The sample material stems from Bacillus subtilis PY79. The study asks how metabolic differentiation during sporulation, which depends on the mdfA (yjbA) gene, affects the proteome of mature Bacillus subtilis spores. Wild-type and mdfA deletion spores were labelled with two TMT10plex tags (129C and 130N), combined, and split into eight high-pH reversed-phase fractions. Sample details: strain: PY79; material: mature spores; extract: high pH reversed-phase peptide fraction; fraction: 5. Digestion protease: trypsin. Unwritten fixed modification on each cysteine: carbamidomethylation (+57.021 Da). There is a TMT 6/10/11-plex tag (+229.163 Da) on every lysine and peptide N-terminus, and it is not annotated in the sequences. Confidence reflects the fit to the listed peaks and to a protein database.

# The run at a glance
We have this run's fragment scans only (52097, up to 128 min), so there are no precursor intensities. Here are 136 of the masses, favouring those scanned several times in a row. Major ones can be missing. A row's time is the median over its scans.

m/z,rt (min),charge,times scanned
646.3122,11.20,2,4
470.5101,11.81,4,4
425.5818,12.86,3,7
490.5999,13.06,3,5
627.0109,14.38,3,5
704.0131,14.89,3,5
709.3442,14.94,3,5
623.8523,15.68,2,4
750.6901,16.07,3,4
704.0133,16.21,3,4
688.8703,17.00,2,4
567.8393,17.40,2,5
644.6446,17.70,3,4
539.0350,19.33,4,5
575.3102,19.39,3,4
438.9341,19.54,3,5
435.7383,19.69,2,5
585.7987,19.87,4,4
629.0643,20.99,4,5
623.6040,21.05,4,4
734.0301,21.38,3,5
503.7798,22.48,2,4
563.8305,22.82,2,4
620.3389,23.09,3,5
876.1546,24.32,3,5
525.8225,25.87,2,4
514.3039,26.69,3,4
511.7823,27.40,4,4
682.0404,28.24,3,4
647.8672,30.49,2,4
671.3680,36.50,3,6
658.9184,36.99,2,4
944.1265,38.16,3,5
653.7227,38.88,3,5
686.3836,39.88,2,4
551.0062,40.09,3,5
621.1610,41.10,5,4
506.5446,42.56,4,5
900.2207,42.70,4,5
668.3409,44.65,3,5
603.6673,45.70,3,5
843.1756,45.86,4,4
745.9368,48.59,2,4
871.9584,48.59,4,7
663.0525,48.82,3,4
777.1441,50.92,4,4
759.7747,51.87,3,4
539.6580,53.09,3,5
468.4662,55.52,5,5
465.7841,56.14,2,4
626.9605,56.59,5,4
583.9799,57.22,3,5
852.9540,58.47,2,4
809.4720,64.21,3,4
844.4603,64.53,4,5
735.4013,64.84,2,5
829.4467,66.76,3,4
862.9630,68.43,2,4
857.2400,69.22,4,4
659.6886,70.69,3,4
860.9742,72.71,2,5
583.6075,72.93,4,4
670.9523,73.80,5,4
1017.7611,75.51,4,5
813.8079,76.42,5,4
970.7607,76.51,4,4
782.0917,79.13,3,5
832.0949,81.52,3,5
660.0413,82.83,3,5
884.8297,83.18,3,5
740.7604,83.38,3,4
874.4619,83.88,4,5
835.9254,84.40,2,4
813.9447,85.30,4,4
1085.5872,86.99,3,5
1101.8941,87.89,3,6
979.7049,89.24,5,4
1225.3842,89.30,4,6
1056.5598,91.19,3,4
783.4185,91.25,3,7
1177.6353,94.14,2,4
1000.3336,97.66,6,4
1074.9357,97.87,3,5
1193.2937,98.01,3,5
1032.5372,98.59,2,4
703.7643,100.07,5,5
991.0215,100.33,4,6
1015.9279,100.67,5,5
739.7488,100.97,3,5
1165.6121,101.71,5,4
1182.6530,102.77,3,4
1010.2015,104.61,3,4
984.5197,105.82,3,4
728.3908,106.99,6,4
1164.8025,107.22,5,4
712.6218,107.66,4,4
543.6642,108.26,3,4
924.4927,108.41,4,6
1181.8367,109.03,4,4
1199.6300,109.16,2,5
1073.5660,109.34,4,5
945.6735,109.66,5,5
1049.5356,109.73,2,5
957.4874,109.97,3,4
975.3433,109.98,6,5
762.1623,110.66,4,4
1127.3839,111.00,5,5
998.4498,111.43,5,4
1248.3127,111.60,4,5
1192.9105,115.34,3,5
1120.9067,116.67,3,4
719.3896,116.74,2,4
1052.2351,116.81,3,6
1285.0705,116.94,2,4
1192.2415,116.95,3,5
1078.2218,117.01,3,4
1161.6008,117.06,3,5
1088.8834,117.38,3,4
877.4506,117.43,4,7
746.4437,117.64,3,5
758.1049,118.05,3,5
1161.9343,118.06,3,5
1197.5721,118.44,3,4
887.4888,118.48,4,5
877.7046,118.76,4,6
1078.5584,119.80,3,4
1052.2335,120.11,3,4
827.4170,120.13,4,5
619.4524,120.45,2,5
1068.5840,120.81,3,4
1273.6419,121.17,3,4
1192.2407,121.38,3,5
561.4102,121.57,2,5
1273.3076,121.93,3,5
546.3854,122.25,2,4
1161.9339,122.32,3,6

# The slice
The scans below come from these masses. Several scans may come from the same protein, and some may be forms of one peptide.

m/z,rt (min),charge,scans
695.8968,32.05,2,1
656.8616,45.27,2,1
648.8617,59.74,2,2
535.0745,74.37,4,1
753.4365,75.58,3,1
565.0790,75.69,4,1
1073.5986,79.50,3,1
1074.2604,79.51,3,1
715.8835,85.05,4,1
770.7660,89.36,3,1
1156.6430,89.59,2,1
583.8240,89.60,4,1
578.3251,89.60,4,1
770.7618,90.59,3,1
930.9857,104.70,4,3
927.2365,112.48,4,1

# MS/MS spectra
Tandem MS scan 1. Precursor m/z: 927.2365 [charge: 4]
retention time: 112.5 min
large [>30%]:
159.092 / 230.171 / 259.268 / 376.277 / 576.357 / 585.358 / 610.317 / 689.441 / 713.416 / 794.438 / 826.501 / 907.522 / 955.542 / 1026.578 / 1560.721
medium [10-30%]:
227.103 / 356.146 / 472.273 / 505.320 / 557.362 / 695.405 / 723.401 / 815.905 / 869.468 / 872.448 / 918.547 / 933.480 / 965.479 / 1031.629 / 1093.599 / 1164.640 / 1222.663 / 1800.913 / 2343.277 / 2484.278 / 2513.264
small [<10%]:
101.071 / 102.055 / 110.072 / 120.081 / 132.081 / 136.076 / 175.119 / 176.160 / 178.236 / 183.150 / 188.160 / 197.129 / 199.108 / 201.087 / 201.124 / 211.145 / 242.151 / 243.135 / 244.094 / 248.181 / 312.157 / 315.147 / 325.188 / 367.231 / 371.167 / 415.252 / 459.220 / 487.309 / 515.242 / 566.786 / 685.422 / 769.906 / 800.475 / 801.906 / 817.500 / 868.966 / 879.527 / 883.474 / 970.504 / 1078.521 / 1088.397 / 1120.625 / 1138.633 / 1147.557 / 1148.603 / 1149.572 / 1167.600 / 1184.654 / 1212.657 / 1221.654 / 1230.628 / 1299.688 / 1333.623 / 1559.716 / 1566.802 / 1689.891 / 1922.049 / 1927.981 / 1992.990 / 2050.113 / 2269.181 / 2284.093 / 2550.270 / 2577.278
Interpretation: HAGDIALWAGLAGGAESILIPEADYDMHEIIAR via the M+1 peak
Confidence: fairly confident
Ion assignments: 102.055 imm(E); 110.072 imm(H); 136.076 imm(Y); 159.092 imm(W); 175.119 y1; 230.171 whole tag; 242.151 int. AGL; 244.094 int. AGD; 315.147 int. WAG; 367.231 b1; 610.317 b4; 695.405 a5; 723.401 b5; 794.438 b6; 869.468 y7; 879.527 a7; 907.522 b7; 1078.521 b29^3; 1093.599 b8; 1147.557 y9; 1164.640 b9; 1221.654 b10; 1222.663 b10 13C; 1333.623 y11; 1559.716 y13; 1560.721 y13 13C

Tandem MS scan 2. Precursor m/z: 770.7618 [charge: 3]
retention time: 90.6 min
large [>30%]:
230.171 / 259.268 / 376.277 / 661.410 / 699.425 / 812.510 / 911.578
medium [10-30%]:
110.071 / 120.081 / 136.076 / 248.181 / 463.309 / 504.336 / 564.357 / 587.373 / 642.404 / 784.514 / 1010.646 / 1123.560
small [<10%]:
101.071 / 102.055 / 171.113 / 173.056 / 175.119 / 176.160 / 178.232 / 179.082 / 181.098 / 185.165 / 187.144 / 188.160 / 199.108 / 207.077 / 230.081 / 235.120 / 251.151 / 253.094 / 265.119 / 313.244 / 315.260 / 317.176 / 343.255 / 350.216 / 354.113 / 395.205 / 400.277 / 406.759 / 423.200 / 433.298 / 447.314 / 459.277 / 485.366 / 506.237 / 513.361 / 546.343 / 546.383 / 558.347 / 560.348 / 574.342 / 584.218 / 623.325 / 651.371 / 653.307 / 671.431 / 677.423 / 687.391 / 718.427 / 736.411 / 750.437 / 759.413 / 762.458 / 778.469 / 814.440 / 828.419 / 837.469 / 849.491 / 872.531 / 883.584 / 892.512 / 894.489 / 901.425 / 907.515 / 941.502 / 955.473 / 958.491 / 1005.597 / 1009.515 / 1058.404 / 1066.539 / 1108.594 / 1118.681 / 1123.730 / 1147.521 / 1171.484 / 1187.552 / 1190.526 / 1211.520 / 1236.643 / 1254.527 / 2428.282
Interpretation: LGIEGLVVIGGDGSYM[+15.9949]GAK
Confidence: confident
Ion assignments: 102.055 imm(E); 136.076 imm(Y); 230.171 whole tag; 315.260 a1; 343.255 b1; 376.277 y1; 400.277 b2; 447.314 y2; 485.366 a3; 504.336 y3; 513.361 b3; 587.373 y4-64; 642.404 b4; 651.371 y4; 671.431 a5; 699.425 b5; 750.437 y5-64; 784.514 a6; 812.510 b6; 814.440 y5; 837.469 y6-64; 883.584 a7; 894.489 y7-64; 911.578 b7; 958.491 y7; 1009.515 y8-64; 1010.646 b8; 1066.539 y9-64; 1123.560 y10-64; 1123.730 b9; 1187.552 y10; 1236.643 y11-64

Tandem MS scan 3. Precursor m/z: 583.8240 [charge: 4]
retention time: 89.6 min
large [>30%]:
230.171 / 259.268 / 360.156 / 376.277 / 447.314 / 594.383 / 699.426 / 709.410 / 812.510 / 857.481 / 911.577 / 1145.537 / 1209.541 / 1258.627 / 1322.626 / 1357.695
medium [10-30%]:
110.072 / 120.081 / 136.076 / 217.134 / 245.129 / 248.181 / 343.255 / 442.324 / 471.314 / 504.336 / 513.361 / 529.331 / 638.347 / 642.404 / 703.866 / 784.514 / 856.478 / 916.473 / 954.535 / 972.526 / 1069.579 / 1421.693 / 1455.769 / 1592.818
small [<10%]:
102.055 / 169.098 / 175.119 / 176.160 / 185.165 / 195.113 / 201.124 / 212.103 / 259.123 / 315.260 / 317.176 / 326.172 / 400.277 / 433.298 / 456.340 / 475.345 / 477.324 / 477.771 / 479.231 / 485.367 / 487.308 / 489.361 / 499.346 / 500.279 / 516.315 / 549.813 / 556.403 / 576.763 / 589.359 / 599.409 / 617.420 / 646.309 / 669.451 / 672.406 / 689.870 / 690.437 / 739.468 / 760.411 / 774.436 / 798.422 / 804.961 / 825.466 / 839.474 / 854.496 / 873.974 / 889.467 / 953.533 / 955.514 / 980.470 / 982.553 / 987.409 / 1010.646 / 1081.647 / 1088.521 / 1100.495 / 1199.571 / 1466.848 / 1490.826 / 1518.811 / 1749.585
Relative to scan 2, this peptide measures about 22.00 Da heavier. Shared peaks include that scan's b4, b5, b6, b7, b8, y1, y2 and y3. Shifted by that mass: scan 2's y10 to 1209.541.
Interpretation: LGIEGLVVIGGDGSYM[+15.9949]GAK + a sodium ion in place of a proton (+21.982 Da) (site open)
Confidence: fairly confident
Ion assignments: 102.055 imm(E); 136.076 imm(Y); 230.171 whole tag; 315.260 a1; 343.255 b1; 376.277 y1; 400.277 b2; 447.314 y2; 485.367 a3; 487.308 y3-17; 504.336 y3; 513.361 b3; 576.763 y9^2; 642.404 b4; 699.426 b5; 784.514 a6; 812.510 b6; 911.577 b7; 1010.646 b8; 1088.521 y9-64; 1145.537 y10-64; 1209.541 y10; 1258.627 y11-64; 1322.626 y11; 1357.695 y12-64; 1421.693 y12

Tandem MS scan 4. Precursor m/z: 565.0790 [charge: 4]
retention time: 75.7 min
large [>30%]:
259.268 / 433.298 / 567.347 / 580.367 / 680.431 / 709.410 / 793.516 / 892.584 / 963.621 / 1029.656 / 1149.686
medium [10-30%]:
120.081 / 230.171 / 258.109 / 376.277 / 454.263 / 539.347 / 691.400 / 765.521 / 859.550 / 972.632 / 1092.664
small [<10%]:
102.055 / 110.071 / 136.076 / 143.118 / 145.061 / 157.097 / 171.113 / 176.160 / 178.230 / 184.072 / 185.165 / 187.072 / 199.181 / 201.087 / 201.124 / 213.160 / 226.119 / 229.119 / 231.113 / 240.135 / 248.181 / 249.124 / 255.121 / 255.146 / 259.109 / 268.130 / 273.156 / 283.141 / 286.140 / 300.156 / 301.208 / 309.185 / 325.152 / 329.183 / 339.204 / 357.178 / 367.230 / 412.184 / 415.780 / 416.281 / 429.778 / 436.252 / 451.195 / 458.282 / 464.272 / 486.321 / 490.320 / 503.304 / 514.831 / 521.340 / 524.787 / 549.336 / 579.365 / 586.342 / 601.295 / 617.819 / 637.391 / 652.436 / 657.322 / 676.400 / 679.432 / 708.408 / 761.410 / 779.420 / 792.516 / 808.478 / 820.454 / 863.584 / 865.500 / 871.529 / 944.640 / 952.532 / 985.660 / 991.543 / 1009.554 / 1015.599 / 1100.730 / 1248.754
Interpretation: HSIIIVAEGVGSGVEFGK
Confidence: confident
Ion assignments: 102.055 imm(E); 110.071 imm(H); 120.081 imm(F); 143.118 int. VA-28; 145.061 int. GS; 157.097 int. GV; 171.113 int. VA; 185.165 int. IV-28; 187.072 int. EG; 201.087 int. AE; 201.124 int. SI; 213.160 int. IV; 229.119 int. VE; 230.171 whole tag; 258.109 int. AEG; 268.130 int. EGV-18; 286.140 int. EGV; 300.156 int. VAE; 357.178 int. VAEG; 367.230 b1; 376.277 y1; 433.298 y2; 436.252 b2-18; 454.263 b2; 539.347 a3; 549.336 b3-18; 567.347 b3; 580.367 y3; 652.436 a4; 680.431 b4; 691.400 y4-18; 709.410 y4; 765.521 a5; 793.516 b5; 808.478 y5; 865.500 y6; 892.584 b6; 952.532 y7; 963.621 b7; 991.543 y8-18; 1009.554 y8; 1092.664 b8; 1149.686 b9; 1248.754 b10

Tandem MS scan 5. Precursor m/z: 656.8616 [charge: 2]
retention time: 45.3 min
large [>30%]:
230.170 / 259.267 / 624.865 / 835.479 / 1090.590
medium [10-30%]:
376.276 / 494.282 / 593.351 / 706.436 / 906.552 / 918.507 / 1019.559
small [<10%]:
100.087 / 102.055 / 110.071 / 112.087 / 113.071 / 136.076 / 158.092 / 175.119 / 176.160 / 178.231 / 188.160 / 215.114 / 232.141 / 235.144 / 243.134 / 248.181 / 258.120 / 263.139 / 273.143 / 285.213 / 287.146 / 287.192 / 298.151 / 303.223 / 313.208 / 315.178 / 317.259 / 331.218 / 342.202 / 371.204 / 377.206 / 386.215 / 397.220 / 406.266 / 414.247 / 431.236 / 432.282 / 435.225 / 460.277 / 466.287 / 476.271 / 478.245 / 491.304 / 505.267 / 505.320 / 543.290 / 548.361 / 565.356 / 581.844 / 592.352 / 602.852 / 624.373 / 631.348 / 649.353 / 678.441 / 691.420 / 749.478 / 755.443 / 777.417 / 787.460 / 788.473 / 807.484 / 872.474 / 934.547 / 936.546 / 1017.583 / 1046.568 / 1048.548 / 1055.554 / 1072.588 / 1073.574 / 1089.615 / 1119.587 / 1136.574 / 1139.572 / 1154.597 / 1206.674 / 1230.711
Interpretation: TYVIEVM[+15.9949]GR
Confidence: confident
Ion assignments: 102.055 imm(E); 112.087 imm(R-17); 136.076 imm(Y); 158.092 y1-17; 175.119 y1; 215.114 y2-17; 230.170 whole tag; 232.141 y2; 303.223 a1; 315.178 y3-64; 331.218 b1; 342.202 int. VIE; 414.247 y4-64; 466.287 a2; 476.271 b2-18; 478.245 y4; 494.282 b2; 505.267 int. YVIE; 543.290 y5-64; 565.356 a3; 593.351 b3; 624.865 prec-64^2; 678.441 a4; 706.436 b4; 755.443 y7-64; 807.484 a5; 835.479 b5; 906.552 a6; 918.507 y8-64; 934.547 b6; 1017.583 b7-64

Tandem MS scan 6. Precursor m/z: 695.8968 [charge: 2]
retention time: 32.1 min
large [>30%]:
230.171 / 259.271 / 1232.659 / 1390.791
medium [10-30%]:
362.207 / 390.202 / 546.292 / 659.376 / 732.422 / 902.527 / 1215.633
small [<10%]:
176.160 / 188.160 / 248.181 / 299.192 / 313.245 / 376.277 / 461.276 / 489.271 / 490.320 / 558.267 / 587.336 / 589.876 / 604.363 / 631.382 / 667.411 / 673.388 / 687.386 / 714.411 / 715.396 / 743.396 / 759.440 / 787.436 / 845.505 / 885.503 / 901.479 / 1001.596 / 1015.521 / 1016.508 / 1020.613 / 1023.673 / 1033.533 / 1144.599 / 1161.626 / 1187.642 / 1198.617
Interpretation: CVGIQNNK
Confidence: confident
Ion assignments: 230.171 whole tag; 362.207 a1; 376.277 y1; 390.202 b1; 461.276 a2; 489.271 b2; 490.320 y2; 546.292 b3; 587.336 y3-17; 604.363 y3; 631.382 a4; 659.376 b4; 687.386 prec-17^2; 714.411 y4-18; 715.396 y4-17; 732.422 y4; 759.440 a5; 787.436 b5; 845.505 y5; 885.503 y6-17; 901.479 b6; 902.527 y6; 1001.596 y7; 1015.521 b7; 1390.791 prec

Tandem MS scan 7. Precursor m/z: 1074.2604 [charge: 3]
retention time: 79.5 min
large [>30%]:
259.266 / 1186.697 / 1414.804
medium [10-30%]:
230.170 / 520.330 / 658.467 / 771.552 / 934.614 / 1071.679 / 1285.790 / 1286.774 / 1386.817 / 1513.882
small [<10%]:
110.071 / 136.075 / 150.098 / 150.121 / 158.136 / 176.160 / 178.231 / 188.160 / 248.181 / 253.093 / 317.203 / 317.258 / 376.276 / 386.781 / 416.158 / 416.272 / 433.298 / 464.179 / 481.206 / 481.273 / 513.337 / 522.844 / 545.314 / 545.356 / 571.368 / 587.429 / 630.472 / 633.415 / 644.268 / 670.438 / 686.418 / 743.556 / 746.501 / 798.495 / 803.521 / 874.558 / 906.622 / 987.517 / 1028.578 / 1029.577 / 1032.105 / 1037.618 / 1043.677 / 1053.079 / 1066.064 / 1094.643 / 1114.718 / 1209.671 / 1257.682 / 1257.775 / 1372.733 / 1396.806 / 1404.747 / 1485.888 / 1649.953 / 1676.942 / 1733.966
Interpretation: KAIYHDVEVYGIYN[+0.9840]GYAGLISGK via the M+2 peak
Confidence: fairly confident
Ion assignments: 110.071 imm(H); 136.075 imm(Y); 230.170 whole tag; 253.093 int. HD; 376.276 y1; 416.158 int. YHD; 416.272 y2-17; 433.298 y2; 481.206 int. HDVE; 520.330 y3; 587.429 b1; 630.472 a2; 633.415 y4; 658.467 b2; 743.556 a3; 746.501 y5; 771.552 b3; 803.521 y6; 874.558 y7; 906.622 a4; 934.614 b4; 1037.618 y8; 1043.677 a5; 1071.679 b5; 1094.643 y9; 1186.697 b6; 1209.671 y10; 1372.733 y11; 1386.817 a8; 1396.806 b8-18; 1414.804 b8; 1485.888 a9; 1513.882 b9; 1676.942 b10; 1733.966 b11

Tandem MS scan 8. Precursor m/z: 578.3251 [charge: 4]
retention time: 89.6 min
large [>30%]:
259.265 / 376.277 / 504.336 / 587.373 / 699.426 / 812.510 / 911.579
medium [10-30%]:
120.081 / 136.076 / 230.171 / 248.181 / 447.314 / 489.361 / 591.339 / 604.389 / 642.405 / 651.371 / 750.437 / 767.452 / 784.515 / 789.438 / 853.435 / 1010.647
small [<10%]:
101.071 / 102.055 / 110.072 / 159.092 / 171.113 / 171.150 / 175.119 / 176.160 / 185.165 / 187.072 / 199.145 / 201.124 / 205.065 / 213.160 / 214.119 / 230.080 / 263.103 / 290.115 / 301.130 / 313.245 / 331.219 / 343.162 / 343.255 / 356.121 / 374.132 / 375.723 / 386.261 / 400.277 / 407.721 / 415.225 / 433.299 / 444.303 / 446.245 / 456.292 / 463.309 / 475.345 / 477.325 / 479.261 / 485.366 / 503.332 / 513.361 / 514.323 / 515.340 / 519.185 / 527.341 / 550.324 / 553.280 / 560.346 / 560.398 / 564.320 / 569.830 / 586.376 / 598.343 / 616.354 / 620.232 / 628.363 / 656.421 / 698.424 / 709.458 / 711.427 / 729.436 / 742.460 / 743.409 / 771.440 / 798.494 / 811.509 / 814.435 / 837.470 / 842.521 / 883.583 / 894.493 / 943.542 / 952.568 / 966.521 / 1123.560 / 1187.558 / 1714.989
Same neutral mass as scan 2, in a different charge state. Recurring here: that scan's b7, b8, y1, y2, y3, y4, y5 and y10.
Interpretation: LGIEGLVVIGGDGSYM[+15.9949]GAK
Confidence: confident
Ion assignments: 102.055 imm(E); 136.076 imm(Y); 171.113 int. GI; 171.150 int. VV-28; 185.165 int. LV-28; 187.072 int. EG; 199.145 int. VV; 205.065 int. M[+15.9949]G; 213.160 int. LV; 230.171 whole tag; 343.162 int. IGGD; 343.255 b1; 375.723 y5-64^2; 376.277 y1; 400.277 b2; 407.721 y5^2; 447.314 y2; 485.366 a3; 504.336 y3; 513.361 b3; 587.373 y4-64; 642.405 b4; 651.371 y4; 699.426 b5; 750.437 y5-64; 784.515 a6; 812.510 b6; 814.435 y5; 837.470 y6-64; 883.583 a7; 894.493 y7-64; 911.579 b7; 1010.647 b8; 1123.560 y10-64; 1187.558 y10

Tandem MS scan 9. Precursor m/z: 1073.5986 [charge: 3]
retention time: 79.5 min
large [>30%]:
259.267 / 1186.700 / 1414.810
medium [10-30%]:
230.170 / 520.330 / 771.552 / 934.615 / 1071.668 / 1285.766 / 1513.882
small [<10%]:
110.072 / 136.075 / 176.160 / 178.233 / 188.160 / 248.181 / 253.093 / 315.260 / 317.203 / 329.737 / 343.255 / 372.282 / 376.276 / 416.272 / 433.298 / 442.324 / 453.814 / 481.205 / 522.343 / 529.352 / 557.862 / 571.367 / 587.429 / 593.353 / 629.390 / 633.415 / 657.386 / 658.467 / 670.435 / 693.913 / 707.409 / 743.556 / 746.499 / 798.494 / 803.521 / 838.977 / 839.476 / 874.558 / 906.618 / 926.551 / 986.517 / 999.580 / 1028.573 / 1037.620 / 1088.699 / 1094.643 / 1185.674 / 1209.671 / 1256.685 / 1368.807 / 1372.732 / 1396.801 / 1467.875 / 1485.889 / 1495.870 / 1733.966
Interpretation: KAIYHDVEVYGIYN[+0.9840]GYAGLISGK
Confidence: fairly confident
Ion assignments: 110.072 imm(H); 136.075 imm(Y); 230.170 whole tag; 253.093 int. HD; 329.737 b2^2; 376.276 y1; 416.272 y2-17; 433.298 y2; 481.205 int. HDVE; 520.330 y3; 587.429 b1; 633.415 y4; 658.467 b2; 743.556 a3; 746.499 y5; 771.552 b3; 803.521 y6; 838.977 b10^2; 839.476 b10^2 13C; 874.558 y7; 906.618 a4; 934.615 b4; 1037.620 y8; 1071.668 b5; 1094.643 y9; 1186.700 b6; 1209.671 y10; 1285.766 b7; 1372.732 y11; 1396.801 b8-18; 1414.810 b8; 1485.889 a9; 1495.870 b9-18; 1513.882 b9; 1733.966 b11

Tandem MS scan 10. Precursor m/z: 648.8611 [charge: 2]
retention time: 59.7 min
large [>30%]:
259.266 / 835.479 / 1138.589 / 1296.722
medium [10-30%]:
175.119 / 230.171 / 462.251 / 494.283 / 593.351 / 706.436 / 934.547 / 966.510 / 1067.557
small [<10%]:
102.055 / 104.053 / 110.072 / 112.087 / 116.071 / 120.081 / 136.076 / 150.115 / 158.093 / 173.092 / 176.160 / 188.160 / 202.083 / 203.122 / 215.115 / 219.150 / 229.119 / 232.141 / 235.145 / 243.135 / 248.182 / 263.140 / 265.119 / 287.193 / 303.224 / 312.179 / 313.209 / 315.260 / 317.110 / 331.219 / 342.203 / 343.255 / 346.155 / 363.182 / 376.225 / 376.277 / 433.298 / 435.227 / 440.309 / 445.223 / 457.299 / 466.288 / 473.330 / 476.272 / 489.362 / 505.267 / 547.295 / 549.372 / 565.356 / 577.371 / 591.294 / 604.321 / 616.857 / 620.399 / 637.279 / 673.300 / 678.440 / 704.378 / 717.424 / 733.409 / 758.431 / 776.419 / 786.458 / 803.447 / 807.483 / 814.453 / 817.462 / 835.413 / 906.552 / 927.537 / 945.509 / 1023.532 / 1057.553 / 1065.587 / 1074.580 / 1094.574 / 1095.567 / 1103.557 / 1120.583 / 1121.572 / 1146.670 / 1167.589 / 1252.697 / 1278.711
Relative to scan 5, the neutral mass is about 16.00 Da lighter. Shared peaks include that scan's b1, b2, b3, b4, b5, b6, y1 and y2. Shifted by that mass: that scan's y4 to 462.251.
Interpretation: TYVIEVMGR
Confidence: confident
Ion assignments: 102.055 imm(E); 104.053 imm(M); 112.087 imm(R-17); 136.076 imm(Y); 158.093 y1-17; 175.119 y1; 215.115 y2-17; 230.171 whole tag; 232.141 y2; 303.224 a1; 331.219 b1; 342.203 int. VIE; 346.155 y3-17; 363.182 y3; 376.225 int. YVI; 445.223 y4-17; 462.251 y4; 466.288 a2; 476.272 b2-18; 494.283 b2; 505.267 int. YVIE; 565.356 a3; 591.294 y5; 593.351 b3; 678.440 a4; 704.378 y6; 706.436 b4; 803.447 y7; 807.483 a5; 817.462 b5-18; 835.479 b5; 906.552 a6; 934.547 b6; 966.510 y8; 1065.587 b7; 1296.722 prec

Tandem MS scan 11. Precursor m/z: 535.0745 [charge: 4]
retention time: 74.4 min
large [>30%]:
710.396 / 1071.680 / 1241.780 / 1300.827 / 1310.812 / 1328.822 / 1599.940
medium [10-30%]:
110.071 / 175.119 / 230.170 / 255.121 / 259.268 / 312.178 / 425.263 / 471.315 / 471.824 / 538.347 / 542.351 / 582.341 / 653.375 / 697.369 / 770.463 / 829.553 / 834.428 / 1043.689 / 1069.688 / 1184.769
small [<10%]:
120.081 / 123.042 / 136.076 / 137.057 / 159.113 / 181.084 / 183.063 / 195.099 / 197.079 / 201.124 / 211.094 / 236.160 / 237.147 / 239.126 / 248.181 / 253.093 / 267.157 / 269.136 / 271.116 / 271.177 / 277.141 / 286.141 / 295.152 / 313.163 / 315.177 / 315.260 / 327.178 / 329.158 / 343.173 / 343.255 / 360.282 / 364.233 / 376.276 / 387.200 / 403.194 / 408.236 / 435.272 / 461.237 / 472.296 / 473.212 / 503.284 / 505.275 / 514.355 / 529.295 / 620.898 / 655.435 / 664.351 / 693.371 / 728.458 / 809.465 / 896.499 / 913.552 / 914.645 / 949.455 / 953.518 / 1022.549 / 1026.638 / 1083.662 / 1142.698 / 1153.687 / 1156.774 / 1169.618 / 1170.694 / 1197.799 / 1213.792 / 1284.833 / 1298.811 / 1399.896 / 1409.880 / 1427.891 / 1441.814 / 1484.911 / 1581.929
Interpretation: IEKLELGSVGDIIHR
Confidence: confident
Ion assignments: 110.071 imm(H); 175.119 y1; 230.170 whole tag; 286.141 int. GDI; 295.152 y2-17; 312.178 y2; 315.260 a1; 343.255 b1; 364.233 int. IIH; 408.236 y3-17; 425.263 y3; 471.824 b4^2; 472.296 b2; 538.347 y4; 653.375 y5; 693.371 y6-17; 710.396 y6; 809.465 y7; 829.553 b3; 896.499 y8; 913.552 b13^2; 953.518 y9; 1043.689 a5; 1071.680 b5; 1156.774 a6; 1184.769 b6; 1213.792 a7; 1241.780 b7; 1300.827 a8; 1310.812 b8-18; 1328.822 b8; 1399.896 a9; 1409.880 b9-18; 1427.891 b9; 1484.911 b10; 1581.929 b11-18; 1599.940 b11
Further peaks fit a co-eluting peptide: IQAIDHDFFLR, 3+, precursor 535.30. Ions: 435.272 y3; 471.315 b2; 542.351 b3; 582.341 y4; 655.435 b4; 697.369 y5; 770.463 b5; 834.428 y6; 949.455 y7; 1022.549 b7; 1169.618 b8

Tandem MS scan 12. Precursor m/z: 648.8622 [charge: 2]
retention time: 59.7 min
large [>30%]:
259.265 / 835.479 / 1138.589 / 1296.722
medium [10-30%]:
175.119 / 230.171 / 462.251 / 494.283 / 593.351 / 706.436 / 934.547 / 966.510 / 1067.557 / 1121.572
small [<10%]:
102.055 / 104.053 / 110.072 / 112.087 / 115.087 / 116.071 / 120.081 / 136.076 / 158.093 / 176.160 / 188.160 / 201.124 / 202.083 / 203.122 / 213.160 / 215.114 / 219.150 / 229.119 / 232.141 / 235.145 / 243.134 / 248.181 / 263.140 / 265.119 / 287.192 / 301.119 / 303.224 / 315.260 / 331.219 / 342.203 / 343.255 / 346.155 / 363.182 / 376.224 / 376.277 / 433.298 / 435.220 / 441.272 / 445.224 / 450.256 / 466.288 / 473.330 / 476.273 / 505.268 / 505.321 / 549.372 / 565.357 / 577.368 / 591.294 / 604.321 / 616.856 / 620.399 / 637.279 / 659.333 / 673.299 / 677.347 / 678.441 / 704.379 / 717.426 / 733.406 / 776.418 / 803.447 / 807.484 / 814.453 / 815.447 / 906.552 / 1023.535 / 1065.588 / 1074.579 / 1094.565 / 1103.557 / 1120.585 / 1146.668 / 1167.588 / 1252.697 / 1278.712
Same precursor as scan 10 and at about the same time. Shared peaks include scan 10's y1, y2, y3, y4, y5, y6, y7 and y8.
Interpretation: TYVIEVMGR
Confidence: confident
Ion assignments: 102.055 imm(E); 104.053 imm(M); 112.087 imm(R-17); 136.076 imm(Y); 158.093 y1-17; 175.119 y1; 215.114 y2-17; 230.171 whole tag; 232.141 y2; 303.224 a1; 331.219 b1; 342.203 int. VIE; 346.155 y3-17; 363.182 y3; 376.224 int. YVI; 441.272 int. VIEV; 445.224 y4-17; 462.251 y4; 466.288 a2; 476.273 b2-18; 494.283 b2; 505.268 int. YVIE; 565.357 a3; 591.294 y5; 593.351 b3; 678.441 a4; 704.379 y6; 706.436 b4; 803.447 y7; 807.484 a5; 835.479 b5; 906.552 a6; 934.547 b6; 966.510 y8; 1065.588 b7; 1296.722 prec

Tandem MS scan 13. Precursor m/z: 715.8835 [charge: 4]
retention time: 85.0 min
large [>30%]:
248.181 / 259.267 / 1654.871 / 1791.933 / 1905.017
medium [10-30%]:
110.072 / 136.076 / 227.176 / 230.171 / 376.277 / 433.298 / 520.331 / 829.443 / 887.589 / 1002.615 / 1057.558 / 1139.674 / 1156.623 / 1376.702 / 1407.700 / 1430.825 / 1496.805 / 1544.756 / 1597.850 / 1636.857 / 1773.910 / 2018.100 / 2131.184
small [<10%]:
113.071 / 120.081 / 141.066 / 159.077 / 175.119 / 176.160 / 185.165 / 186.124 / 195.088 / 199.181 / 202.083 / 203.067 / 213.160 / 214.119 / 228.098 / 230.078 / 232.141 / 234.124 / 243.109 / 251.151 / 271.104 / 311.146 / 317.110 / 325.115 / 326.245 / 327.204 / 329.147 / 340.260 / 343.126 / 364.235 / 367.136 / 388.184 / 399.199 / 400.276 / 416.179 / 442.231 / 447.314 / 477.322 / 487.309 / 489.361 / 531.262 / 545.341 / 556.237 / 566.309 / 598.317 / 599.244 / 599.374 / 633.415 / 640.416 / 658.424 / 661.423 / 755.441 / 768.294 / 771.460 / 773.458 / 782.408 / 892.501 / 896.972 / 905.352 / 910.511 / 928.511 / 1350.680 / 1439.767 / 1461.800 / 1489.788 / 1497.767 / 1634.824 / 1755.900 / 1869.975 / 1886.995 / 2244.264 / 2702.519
Compared with scan 9, this peptide measures about 358.27 Da lighter. The peaks in common include scan 9's y1, y2, y3 and y4.
Interpretation: AIYHDVEVYGIYNGYAGLISGK
Confidence: fairly confident
Ion assignments: 110.072 imm(H); 136.076 imm(Y); 230.171 whole tag; 376.277 y1; 433.298 y2; 520.331 y3; 633.415 y4; 829.443 b5; 928.511 b6; 1057.558 b7; 1156.623 b8; 1376.702 b10; 1461.800 a11; 1489.788 b11

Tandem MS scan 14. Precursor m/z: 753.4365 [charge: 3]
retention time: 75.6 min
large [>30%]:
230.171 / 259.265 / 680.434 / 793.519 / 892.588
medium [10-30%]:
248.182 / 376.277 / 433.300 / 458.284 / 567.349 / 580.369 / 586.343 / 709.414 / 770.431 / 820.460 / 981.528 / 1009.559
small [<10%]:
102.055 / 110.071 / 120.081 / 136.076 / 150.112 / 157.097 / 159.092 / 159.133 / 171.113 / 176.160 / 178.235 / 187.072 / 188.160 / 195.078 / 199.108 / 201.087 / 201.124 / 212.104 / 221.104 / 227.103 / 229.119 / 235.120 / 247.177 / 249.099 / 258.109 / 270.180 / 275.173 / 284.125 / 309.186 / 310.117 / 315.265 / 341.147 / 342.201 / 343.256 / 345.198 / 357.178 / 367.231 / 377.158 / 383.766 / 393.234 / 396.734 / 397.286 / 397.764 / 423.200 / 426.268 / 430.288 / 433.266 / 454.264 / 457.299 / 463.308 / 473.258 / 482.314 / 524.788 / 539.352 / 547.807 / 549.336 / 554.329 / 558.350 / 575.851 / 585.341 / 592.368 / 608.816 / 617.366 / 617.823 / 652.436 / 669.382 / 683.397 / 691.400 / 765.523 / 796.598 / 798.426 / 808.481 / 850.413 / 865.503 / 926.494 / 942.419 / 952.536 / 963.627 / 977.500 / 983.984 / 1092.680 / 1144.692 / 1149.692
Interpretation: HSIIIVAEGVGSGVEFGK via the M+1 peak
Confidence: confident
Ion assignments: 102.055 imm(E); 110.071 imm(H); 120.081 imm(F); 157.097 int. GV; 171.113 int. VA; 187.072 int. EG; 201.087 int. AE; 201.124 int. SI; 229.119 int. VE; 230.171 whole tag; 258.109 int. AEG; 275.173 b3-18^2; 357.178 int. VAEG; 367.231 b1; 376.277 y1; 397.286 int. IIVA; 426.268 a2; 433.300 y2; 454.264 b2; 482.314 b7^2; 539.352 a3; 549.336 b3-18; 567.349 b3; 580.369 y3; 652.436 a4; 680.434 b4; 691.400 y4-18; 709.414 y4; 765.523 a5; 793.519 b5; 808.481 y5; 865.503 y6; 892.588 b6; 952.536 y7; 963.627 b7; 1009.559 y8; 1149.692 b9

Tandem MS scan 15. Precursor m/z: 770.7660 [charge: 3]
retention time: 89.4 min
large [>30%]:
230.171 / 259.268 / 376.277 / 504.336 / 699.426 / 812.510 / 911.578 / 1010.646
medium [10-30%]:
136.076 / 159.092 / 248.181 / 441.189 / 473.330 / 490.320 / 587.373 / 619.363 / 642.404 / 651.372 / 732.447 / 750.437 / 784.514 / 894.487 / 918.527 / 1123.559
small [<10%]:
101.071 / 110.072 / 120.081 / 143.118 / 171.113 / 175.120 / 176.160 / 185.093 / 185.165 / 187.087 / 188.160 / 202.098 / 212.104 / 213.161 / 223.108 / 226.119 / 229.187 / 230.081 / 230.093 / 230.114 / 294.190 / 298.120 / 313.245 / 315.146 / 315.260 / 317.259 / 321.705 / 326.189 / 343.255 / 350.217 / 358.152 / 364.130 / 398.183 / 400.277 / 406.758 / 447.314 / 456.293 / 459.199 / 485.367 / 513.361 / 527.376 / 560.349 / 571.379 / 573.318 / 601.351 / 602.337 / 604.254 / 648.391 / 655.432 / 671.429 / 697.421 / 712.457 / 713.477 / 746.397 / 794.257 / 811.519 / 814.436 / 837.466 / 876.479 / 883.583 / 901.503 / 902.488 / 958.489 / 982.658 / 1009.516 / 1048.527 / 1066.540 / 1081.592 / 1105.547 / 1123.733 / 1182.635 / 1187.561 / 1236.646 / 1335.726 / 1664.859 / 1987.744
The same neutral mass as scan 8, at another charge and at about the same time. Recurring here: that scan's b7, b8, y1, y2, y3, y4, y5 and y10.
Interpretation: LGIEGLVVIGGDGSYM[+15.9949]GAK
Confidence: confident
Ion assignments: 136.076 imm(Y); 143.118 int. GI-28; 171.113 int. GI; 185.165 int. LV-28; 213.161 int. LV; 230.171 whole tag; 294.190 y4-64^2; 315.260 a1; 326.189 y4^2; 343.255 b1; 376.277 y1; 400.277 b2; 447.314 y2; 485.367 a3; 504.336 y3; 513.361 b3; 587.373 y4-64; 642.404 b4; 651.372 y4; 671.429 a5; 699.426 b5; 750.437 y5-64; 784.514 a6; 812.510 b6; 814.436 y5; 837.466 y6-64; 883.583 a7; 894.487 y7-64; 911.578 b7; 958.489 y7; 982.658 a8; 1009.516 y8-64; 1010.646 b8; 1066.540 y9-64; 1123.559 y10-64; 1123.733 b9; 1187.561 y10; 1236.646 y11-64

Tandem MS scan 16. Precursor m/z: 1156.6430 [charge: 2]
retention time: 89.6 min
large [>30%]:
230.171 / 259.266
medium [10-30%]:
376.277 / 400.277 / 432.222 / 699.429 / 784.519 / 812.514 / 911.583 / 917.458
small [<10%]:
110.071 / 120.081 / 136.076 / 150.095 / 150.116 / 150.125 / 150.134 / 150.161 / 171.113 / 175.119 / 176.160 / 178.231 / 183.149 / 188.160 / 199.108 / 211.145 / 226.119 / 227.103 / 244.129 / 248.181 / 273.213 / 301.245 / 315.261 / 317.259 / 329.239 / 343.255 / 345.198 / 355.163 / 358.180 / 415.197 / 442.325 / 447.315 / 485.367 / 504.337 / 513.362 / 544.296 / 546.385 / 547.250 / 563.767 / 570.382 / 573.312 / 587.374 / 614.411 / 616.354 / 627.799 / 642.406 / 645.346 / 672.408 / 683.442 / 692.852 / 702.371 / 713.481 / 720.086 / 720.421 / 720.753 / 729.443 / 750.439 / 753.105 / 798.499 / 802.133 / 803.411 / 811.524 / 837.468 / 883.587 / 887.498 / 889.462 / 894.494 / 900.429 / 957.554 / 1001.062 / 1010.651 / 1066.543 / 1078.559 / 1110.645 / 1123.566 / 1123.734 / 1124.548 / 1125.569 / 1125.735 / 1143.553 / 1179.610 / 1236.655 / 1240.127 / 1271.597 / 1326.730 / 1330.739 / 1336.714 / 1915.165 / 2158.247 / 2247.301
Interpretation: LGIEGLVVIGGDGSYM[+15.9949]GAK via the M+2 peak
Confidence: confident
Ion assignments: 136.076 imm(Y); 230.171 whole tag; 315.261 a1; 343.255 b1; 376.277 y1; 400.277 b2; 447.315 y2; 485.367 a3; 504.337 y3; 513.362 b3; 587.374 y4-64; 614.411 a4; 642.406 b4; 699.429 b5; 750.439 y5-64; 784.519 a6; 812.514 b6; 837.468 y6-64; 883.587 a7; 894.494 y7-64; 911.583 b7; 1010.651 b8; 1066.543 y9-64; 1123.566 y10-64; 1123.734 b9; 1236.655 y11-64

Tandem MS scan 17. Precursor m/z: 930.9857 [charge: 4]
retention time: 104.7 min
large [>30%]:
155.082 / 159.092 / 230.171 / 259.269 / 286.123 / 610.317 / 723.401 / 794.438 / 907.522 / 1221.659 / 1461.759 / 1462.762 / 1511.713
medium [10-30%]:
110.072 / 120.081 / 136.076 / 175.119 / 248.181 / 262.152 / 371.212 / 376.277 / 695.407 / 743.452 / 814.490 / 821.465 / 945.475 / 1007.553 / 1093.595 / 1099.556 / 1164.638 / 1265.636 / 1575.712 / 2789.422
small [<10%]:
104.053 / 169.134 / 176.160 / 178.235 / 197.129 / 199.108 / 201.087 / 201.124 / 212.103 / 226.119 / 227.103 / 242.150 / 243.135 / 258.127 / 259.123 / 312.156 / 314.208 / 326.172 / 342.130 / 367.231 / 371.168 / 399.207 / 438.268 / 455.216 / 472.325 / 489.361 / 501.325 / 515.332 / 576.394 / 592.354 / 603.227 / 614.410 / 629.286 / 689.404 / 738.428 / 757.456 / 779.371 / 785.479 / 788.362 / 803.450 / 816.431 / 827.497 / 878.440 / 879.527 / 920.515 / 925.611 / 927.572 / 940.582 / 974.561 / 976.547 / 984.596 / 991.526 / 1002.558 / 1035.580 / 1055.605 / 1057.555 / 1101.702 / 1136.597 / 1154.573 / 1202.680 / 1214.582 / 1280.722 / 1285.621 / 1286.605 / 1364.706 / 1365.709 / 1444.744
Interpretation: HAGDIALWAGLAGGAESILIPEADYDM[+15.9949]HEIIAR
Confidence: fairly confident
Ion assignments: 104.053 imm(M); 110.072 imm(H); 136.076 imm(Y); 159.092 imm(W); 175.119 y1; 230.171 whole tag; 242.150 int. AGL; 314.208 int. SIL; 367.231 b1; 438.268 b2; 472.325 y4; 610.317 b4; 695.407 a5; 723.401 b5; 738.428 y6; 788.362 y13^2; 794.438 b6; 821.465 y7-64; 879.527 a7; 907.522 b7; 1093.595 b8; 1099.556 y9-64; 1164.638 b9; 1214.582 y10-64; 1221.659 b10; 1285.621 y11-64; 1511.713 y13-64; 1575.712 y13

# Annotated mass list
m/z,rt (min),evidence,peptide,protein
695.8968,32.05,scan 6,CVGIQNNK,pfkA
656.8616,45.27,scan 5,TYVIEVM[+15.9949]GR,pfkA
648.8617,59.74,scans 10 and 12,TYVIEVMGR,pfkA
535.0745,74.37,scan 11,IEKLELGSVGDIIHR,pfkA
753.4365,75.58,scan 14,HSIIIVAEGVGSGVEFGK via the M+1 peak,pfkA
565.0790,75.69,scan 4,HSIIIVAEGVGSGVEFGK,pfkA
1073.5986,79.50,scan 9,KAIYHDVEVYGIYN[+0.9840]GYAGLISGK,pfkA
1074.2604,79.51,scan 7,KAIYHDVEVYGIYN[+0.9840]GYAGLISGK via the M+2 peak,pfkA
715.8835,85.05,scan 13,AIYHDVEVYGIYNGYAGLISGK,pfkA
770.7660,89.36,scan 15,LGIEGLVVIGGDGSYM[+15.9949]GAK,pfkA
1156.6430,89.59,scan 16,LGIEGLVVIGGDGSYM[+15.9949]GAK via the M+2 peak,pfkA
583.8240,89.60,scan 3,"LGIEGLVVIGGDGSYM[+15.9949]GAK, carrying a sodium ion in place of a proton (+21.982 Da) at an undetermined site",pfkA
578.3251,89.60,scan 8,LGIEGLVVIGGDGSYM[+15.9949]GAK,pfkA
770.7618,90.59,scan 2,LGIEGLVVIGGDGSYM[+15.9949]GAK,pfkA
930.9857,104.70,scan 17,HAGDIALWAGLAGGAESILIPEADYDM[+15.9949]HEIIAR,pfkA
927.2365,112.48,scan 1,HAGDIALWAGLAGGAESILIPEADYDMHEIIAR via the M+1 peak,pfkA

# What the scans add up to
- Scans 1, 2, 3, 4, 5, 6, 7, 8, 9, 10, 11, 12, 13, 14, 15, 16 and 17: 8 peptides of ATP-dependent 6-phosphofructokinase (pfkA, O34529). These scans cover residues 26-63, 92-110, 163-204, 215-232 and 283-290 of its 319 residues.